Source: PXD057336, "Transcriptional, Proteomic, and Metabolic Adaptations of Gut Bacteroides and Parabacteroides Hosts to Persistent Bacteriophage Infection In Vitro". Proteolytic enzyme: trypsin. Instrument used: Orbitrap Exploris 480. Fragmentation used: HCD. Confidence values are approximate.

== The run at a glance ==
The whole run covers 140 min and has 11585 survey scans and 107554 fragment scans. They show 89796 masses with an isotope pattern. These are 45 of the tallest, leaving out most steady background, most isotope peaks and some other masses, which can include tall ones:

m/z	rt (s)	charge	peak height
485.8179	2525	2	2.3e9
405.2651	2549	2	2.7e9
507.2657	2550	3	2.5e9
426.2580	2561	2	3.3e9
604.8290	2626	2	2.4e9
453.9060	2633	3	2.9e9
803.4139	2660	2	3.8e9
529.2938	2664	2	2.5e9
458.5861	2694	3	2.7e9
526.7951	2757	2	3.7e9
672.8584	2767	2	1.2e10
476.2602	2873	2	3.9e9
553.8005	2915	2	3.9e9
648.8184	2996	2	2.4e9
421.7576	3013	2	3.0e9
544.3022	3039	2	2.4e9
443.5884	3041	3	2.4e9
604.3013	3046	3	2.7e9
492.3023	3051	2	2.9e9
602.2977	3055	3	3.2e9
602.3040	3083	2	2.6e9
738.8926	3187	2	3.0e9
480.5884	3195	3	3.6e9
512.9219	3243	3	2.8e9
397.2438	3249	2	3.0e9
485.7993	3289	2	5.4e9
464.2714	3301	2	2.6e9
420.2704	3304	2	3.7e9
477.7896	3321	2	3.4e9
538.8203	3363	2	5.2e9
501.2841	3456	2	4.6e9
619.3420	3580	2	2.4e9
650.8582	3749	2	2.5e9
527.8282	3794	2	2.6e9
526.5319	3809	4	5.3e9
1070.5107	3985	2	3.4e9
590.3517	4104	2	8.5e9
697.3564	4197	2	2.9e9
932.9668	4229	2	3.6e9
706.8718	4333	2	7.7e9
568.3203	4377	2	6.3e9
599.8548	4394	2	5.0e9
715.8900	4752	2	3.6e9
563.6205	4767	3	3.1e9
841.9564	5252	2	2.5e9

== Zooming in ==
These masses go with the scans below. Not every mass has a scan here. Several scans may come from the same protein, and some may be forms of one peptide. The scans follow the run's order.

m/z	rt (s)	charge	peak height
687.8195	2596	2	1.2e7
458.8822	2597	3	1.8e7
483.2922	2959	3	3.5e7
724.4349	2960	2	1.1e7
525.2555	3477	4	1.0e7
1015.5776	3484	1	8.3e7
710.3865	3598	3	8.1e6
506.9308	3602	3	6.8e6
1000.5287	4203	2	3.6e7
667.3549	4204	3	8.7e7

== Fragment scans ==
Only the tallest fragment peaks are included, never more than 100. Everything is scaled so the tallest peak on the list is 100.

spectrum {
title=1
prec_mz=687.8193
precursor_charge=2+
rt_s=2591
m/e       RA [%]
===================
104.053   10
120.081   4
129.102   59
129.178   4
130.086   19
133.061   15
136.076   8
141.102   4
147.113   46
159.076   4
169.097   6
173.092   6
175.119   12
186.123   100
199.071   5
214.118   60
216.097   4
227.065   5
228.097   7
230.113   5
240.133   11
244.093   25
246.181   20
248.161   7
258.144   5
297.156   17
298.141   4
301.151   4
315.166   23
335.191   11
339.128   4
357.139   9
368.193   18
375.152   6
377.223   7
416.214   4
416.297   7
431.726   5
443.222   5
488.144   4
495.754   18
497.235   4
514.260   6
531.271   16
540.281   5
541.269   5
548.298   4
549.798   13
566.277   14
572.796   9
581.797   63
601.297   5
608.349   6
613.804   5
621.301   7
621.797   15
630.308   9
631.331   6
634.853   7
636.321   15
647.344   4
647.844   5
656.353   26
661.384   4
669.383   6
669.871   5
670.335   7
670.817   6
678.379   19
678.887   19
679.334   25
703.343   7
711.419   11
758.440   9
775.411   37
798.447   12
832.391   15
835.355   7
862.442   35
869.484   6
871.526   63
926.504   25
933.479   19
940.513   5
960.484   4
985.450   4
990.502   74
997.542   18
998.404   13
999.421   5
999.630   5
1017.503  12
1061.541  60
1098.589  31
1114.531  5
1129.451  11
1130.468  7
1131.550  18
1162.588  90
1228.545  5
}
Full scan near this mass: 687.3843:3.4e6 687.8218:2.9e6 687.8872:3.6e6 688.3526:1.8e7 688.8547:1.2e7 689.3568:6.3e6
Top candidate: DQNGKEYYMVK, almost certain, 99%
Peak labels: 129.102: y1-H2O; 147.113: y1; 244.093: b2; 246.181: y2; 130.086: y1-NH3; 1131.550: y9; 832.391: y6; 621.797: y10-NH3++; 566.277: y9++; 1017.503: y8; 1129.451: b9; 104.053: Imm-M; 630.308: y10++; 136.076: Imm-Y; 835.355: b7; 377.223: y3; 621.301: y10-H2O++; 703.343: y5; 540.281: y4; 1114.531: y9-NH3; 227.065: b2-NH3; 960.484: y7; 216.097: a2
Probably co-isolated: NVTAGASPM[Oxidation]DIKR/2 at m/z 688.35, with 175.119: y1; 214.118: b2; 315.166: b3; 416.297: y3; 443.222: b5; 514.260: b6; 601.297: b7; 775.411: y6; 862.442: y7; 933.479: y8; 990.502: y9; 1061.541: y10; 1162.588: y11

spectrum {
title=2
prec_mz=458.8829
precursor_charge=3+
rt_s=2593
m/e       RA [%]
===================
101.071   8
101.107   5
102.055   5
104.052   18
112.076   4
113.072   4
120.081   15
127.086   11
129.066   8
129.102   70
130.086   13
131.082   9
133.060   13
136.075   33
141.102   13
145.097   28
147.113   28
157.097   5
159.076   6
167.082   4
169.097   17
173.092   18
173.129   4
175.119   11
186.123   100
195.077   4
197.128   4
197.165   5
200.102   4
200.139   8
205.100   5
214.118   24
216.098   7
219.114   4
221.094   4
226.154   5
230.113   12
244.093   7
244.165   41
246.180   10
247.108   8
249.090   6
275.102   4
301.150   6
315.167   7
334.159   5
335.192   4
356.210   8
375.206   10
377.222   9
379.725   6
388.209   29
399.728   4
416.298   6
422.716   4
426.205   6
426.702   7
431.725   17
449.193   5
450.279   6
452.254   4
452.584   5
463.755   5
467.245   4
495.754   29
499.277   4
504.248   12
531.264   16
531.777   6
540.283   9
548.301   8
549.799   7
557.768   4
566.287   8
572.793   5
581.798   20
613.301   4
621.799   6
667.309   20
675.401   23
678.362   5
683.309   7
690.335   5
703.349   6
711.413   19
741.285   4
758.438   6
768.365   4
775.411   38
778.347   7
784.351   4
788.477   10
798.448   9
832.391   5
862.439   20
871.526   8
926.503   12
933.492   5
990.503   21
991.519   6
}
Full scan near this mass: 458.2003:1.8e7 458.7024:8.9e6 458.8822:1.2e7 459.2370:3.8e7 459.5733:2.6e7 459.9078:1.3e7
The same neutral mass as scan 1, in a different charge state and at about the same time. Recurring here: that scan's b2, y1, y2, y3, y4, y5 and y6.
Top candidate: DQNGKEYYMVK, highly likely, 90%
Peak labels: 129.102: y1-H2O; 136.075: Imm-Y; 147.113: y1; 104.052: Imm-M; 130.086: y1-NH3; 246.180: y2; 540.283: y4; 377.222: y3; 101.071: Imm-Q; 216.098: a2; 244.093: b2; 621.799: y10-NH3++; 703.349: y5; 832.391: y6; 102.055: Imm-E; 101.107: Imm-K; 557.768: y9-NH3++
Probably co-isolated: NVTAGASPM[Oxidation]DIKR/3 at m/z 459.24, with 175.119: y1; 214.118: b2; 315.167: b3; 416.298: y3; 678.362: y5; 775.411: y6; 862.439: y7; 990.503: y9

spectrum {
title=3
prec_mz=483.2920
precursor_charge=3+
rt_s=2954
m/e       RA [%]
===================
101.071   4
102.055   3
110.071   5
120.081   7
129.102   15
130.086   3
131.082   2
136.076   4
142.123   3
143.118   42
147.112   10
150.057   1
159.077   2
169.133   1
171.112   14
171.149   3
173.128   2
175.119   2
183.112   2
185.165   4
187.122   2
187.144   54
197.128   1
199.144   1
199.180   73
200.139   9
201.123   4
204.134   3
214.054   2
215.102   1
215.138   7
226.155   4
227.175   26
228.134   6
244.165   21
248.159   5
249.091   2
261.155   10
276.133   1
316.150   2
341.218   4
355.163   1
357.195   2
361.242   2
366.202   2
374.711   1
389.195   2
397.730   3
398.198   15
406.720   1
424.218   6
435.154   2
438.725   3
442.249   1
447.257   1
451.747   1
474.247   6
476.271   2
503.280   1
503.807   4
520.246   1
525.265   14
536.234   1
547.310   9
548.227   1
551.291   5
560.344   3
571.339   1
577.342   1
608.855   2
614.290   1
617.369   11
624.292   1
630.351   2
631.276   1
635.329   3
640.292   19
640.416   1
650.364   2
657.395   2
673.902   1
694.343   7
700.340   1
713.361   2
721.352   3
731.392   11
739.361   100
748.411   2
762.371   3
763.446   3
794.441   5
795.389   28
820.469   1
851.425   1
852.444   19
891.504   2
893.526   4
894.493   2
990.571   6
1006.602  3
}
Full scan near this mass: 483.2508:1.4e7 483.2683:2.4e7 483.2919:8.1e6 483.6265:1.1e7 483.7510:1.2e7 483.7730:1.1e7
Top candidate: TINILVHKDAVPK, almost certain, 99%
Peak labels: 187.144: a2; 244.165: y2; 129.102: y1-H2O; 617.369: y11++; 147.112: y1; 215.138: b2; 794.441: y7; 110.071: Imm-H; 226.155: y2-H2O; 503.807: y9++; 893.526: y8; 130.086: y1-NH3; 560.344: y10++; 397.730: y7++; 1006.602: y9; 657.395: y6; 608.855: y11-NH3++; 447.257: y8++; 197.128: b2-H2O; 673.902: y12++
Probably co-isolated: AVTM[Oxidation]ADITK/2 at m/z 483.25, with 171.112: b2; 248.159: y2; 361.242: y3; 476.271: y4; 547.310: y5; 694.343: y6; 795.389: y7

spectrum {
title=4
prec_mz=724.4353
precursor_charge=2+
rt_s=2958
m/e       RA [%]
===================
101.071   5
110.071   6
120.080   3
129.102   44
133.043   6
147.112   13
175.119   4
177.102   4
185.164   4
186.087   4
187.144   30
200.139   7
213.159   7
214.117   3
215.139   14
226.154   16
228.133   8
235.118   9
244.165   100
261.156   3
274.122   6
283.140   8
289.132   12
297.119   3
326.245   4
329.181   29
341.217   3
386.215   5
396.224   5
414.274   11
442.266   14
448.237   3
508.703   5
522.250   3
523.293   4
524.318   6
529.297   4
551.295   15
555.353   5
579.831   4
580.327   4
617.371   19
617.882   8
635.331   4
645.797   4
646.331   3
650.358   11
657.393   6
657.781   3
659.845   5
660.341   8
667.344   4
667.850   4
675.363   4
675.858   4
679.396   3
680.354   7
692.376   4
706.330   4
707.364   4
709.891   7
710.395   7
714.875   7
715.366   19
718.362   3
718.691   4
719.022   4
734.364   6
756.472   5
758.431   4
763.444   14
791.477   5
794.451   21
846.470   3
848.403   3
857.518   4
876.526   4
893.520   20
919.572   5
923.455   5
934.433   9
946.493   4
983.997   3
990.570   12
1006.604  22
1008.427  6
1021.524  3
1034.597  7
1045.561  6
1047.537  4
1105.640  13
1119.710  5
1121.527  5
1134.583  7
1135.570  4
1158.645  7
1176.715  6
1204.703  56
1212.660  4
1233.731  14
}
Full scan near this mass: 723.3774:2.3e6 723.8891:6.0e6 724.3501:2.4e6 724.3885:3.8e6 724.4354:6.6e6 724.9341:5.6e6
The same neutral mass as scan 3, at another charge and at about the same time. The peaks in common include that scan's b2, y1, y2, y6, y7, y8, y9 and y11++.
Top candidate: TINILVHKDAVPK, almost certain, 99%
Peak labels: 244.165: y2; 1204.703: b11; 129.102: y1-H2O; 187.144: a2; 329.181: b3; 1006.604: y9; 794.451: y7; 893.520: y8; 617.371: y11++; 226.154: y2-H2O; 215.139: b2; 442.266: b4; 1233.731: y11; 147.112: y1; 1105.640: b10; 414.274: y4; 228.133: IN internal; 1034.597: b9; 200.139: IN-CO internal; 110.071: Imm-H; 657.393: y6; 1176.715: a11; 555.353: b5; 919.572: b8; 791.477: b7; 529.297: y5; 341.217: INI internal
Probably co-isolated: VLILC[Carbamidomethyl]NPHNPGGR/2 at m/z 723.89, with 175.119: y1; 213.159: b2; 326.245: b3; 386.215: y4; 734.364: y7; 1121.527: y10

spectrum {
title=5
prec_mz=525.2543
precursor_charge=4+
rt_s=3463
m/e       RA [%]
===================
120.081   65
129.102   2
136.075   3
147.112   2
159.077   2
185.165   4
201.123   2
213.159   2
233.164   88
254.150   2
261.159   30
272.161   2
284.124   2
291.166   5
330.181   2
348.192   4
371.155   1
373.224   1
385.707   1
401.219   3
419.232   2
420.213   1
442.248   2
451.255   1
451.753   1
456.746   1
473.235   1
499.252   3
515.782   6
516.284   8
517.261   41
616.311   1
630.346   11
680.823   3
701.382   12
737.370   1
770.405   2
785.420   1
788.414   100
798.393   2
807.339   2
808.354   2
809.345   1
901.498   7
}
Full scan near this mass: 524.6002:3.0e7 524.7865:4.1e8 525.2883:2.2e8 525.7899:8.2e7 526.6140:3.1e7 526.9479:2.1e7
Top candidate: not identified
A peptide near this m/z would explain some peaks: FLSALPEGSK/2 at m/z 524.79, with 147.112: y1; 261.159: b2; 291.166: y3; 348.192: b3; 419.232: b4; 517.261: y5; 630.346: y6; 701.382: y7; 788.414: y8; 901.498: y9

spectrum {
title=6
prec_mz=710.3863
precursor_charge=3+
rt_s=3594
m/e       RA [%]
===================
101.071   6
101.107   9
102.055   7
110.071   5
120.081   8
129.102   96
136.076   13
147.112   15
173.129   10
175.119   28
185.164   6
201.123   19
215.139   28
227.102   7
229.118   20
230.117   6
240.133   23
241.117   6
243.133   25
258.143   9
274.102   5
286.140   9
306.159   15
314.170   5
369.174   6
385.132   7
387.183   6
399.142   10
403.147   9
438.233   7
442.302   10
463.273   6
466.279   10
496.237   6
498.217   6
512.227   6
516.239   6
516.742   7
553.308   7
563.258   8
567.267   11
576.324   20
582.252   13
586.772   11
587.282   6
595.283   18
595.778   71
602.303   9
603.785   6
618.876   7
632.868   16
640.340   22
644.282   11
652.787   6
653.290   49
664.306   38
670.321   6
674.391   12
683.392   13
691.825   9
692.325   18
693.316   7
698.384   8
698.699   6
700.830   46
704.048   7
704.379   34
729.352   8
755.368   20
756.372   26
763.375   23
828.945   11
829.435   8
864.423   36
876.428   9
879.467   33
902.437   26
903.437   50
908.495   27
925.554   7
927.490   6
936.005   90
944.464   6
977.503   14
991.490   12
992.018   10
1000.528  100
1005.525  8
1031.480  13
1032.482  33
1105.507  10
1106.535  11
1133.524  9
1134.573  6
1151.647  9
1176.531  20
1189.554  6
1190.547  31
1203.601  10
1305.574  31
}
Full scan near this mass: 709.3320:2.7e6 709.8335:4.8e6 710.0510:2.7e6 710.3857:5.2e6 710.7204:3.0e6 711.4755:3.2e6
Top candidate: KELTSRPLPEITVTQEMR at M+1, almost certain, 99%
Peak labels: 1000.528: y17++; 936.005: y16++; 664.306: y5; 864.423: y7; 704.379: p-NH3+++; 879.467: y15++; 175.119: y1; 763.375: y6; 240.133: b2-H2O; 576.324: b10++; 632.868: b11++; 306.159: y2; 977.503: y8; 683.392: b12++; 674.391: b12-H2O++; 1106.535: y9; 828.945: y14++; 1203.601: y10; 992.018: y17-NH3++; 258.143: b2; 1151.647: b10; 602.303: y10++; 101.107: a1; 698.384: b6-NH3; 563.258: y4; 925.554: b8; 102.055: Imm-E; 704.048: p-H2O+++; 927.490: y16-NH3++; 463.273: b8++; 101.071: Imm-Q; 241.117: b2-NH3

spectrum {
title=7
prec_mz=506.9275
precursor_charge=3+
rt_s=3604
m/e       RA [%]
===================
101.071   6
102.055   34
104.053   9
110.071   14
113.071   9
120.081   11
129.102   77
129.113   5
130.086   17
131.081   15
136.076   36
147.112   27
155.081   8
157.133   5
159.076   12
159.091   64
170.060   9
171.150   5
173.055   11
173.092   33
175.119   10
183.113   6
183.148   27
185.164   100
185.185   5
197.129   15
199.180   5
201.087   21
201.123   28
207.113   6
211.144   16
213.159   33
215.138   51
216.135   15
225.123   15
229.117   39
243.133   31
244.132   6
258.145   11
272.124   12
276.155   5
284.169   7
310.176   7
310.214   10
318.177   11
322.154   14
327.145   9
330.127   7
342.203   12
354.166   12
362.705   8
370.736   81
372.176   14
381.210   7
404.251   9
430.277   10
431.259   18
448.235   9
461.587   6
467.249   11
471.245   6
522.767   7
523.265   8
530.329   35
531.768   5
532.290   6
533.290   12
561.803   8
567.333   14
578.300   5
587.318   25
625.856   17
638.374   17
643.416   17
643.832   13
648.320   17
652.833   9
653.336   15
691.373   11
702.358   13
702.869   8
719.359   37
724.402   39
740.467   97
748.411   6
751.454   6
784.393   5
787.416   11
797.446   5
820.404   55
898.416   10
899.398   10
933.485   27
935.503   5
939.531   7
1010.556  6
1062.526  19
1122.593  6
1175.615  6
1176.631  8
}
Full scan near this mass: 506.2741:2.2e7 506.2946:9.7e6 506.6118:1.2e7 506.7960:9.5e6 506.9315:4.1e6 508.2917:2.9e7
Top candidate: GTWYASKPFVAYK at M+1, highly likely, 90%
Peak labels: 129.102: y1-H2O; 159.091: Imm-W; 724.402: y6; 136.076: Imm-Y; 147.112: y1; 587.318: y10++; 130.086: y1-NH3; 131.081: a2; 159.076: b2; 120.081: Imm-F; 327.145: b3-H2O; 362.705: y6++; 310.176: y2; 939.531: y8; 381.210: y3; 1010.556: y9

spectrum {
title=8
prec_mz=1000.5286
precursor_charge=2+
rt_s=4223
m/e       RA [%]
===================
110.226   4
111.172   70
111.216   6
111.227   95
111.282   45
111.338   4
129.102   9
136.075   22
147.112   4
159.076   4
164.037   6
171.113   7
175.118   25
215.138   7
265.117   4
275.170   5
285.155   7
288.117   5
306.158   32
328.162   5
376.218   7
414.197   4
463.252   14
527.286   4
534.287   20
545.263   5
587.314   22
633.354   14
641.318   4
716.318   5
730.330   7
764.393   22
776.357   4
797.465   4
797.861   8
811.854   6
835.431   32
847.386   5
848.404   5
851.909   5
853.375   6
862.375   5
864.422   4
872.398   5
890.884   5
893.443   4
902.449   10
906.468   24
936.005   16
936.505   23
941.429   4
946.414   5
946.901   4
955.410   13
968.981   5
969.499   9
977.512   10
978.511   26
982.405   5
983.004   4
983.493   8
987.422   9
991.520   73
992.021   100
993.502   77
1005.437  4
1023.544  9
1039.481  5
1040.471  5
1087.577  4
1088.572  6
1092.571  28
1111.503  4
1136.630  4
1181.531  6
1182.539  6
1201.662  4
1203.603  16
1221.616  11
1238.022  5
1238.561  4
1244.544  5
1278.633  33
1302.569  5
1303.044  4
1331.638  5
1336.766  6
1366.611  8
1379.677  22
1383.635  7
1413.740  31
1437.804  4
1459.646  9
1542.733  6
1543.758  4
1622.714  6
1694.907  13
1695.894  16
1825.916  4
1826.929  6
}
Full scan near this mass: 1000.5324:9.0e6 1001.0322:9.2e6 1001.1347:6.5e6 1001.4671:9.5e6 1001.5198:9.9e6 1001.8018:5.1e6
Top candidate: ELTSRPLPEITVTQEMR, almost certain, 99%
Peak labels: 992.021: p-NH3++; 991.520: p-H2O++; 306.158: y2; 1413.740: y12; 175.118: y1; 936.505: y16++ isotope; 587.314: b5; 936.005: y16++; 1203.603: y10; 1694.907: b15; 977.512: y8; 1023.544: b9; 215.138: a2; 1826.929: b16 isotope; 545.263: y9-NH3++; 847.386: y7-NH3; 1825.916: b16; 864.422: y7; 1136.630: b10; 1437.804: b13
Probably co-isolated: IGVGAENC[Carbamidomethyl]ADKESGAYTGEVSAAMVASTGAK/3 at m/z 1001.13, with 147.112: y1; 171.113: b2; 275.170: y3; 376.218: y4; 463.252: y5; 527.286: b6; 534.287: y6; 633.354: y7; 764.393: y8; 835.431: y9; 872.398: b9; 906.468: y10; 987.422: b10; 993.502: y11; 1092.571: y12; 1221.616: y13; 1278.633: y14; 1379.677: y15; 1459.646: b15; 1622.714: b16

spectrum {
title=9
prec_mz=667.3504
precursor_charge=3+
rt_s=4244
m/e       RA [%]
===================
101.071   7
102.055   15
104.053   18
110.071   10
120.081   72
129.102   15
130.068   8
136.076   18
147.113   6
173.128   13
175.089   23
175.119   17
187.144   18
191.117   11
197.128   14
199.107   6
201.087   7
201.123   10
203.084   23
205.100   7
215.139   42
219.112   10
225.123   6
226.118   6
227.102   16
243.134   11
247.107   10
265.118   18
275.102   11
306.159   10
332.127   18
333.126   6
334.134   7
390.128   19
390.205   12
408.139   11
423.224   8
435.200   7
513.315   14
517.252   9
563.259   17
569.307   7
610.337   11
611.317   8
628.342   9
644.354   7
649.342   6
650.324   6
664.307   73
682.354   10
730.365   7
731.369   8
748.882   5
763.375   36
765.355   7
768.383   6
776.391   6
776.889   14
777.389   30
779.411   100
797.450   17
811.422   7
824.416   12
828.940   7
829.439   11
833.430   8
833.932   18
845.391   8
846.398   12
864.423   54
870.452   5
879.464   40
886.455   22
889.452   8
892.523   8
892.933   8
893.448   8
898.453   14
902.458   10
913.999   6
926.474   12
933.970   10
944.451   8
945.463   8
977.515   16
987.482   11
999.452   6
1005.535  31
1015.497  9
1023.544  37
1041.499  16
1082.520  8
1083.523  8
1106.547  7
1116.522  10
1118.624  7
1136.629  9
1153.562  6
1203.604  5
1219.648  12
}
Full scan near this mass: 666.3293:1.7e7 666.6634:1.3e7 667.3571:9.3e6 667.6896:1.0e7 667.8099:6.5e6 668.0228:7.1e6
Same neutral mass as scan 8, at another charge and at about the same time. Recurring here: scan 8's b9, b10, y1, y2, y7, y8 and y10.
Top candidate: ELTSRPLPEITVTQEMR, almost certain, 99%
Peak labels: 664.307: y5; 864.423: y7; 215.139: a2; 879.464: y15++; 1023.544: b9; 763.375: y6; 1005.535: b9-H2O; 104.053: Imm-M; 175.119: y1; 563.259: y4; 797.450: b7; 977.515: y8; 102.055: a1; 829.439: y14++ isotope; 610.337: b11-H2O++; 243.134: b2; 306.159: y2; 1136.629: b10; 101.071: Imm-Q; 828.940: y14++; 435.200: y3; 569.307: b5-H2O; 1106.547: y9; 1118.624: b10-H2O; 225.123: b2-H2O; 870.452: y15-H2O++; 1203.604: y10
Probably co-isolated: MAELGTQLAHVDGGVPNMR/3 at m/z 666.00, with 203.084: b2; 332.127: b3; 517.252: y4; 730.365: y7; 845.391: y8

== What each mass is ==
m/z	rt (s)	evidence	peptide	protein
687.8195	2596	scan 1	DQNGKEYYMVK	Aminopeptidase (A0A3E4KQ90)
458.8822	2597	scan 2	DQNGKEYYMVK	Aminopeptidase (A0A3E4KQ90)
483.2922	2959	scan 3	TINILVHKDAVPK	Aminopeptidase (A0A3E4KQ90)
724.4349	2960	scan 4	TINILVHKDAVPK	Aminopeptidase (A0A3E4KQ90)
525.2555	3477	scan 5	no label	-
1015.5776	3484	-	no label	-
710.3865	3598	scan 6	KELTSRPLPEITVTQEMR at M+1	Aminopeptidase (A0A3E4KQ90)
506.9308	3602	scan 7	GTWYASKPFVAYK at M+1	Aminopeptidase (A0A3E4KQ90)
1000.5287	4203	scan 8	ELTSRPLPEITVTQEMR	Aminopeptidase (A0A3E4KQ90)
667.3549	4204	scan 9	ELTSRPLPEITVTQEMR	Aminopeptidase (A0A3E4KQ90)

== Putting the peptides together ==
- Scans 1, 2, 3, 4, 6, 7, 8 and 9: 5 peptides of Aminopeptidase (DWX27_14170, A0A3E4KQ90, Bacteroides intestinalis). These scans cover residues 300-317, 340-350 and 361-386 of its 395 residues.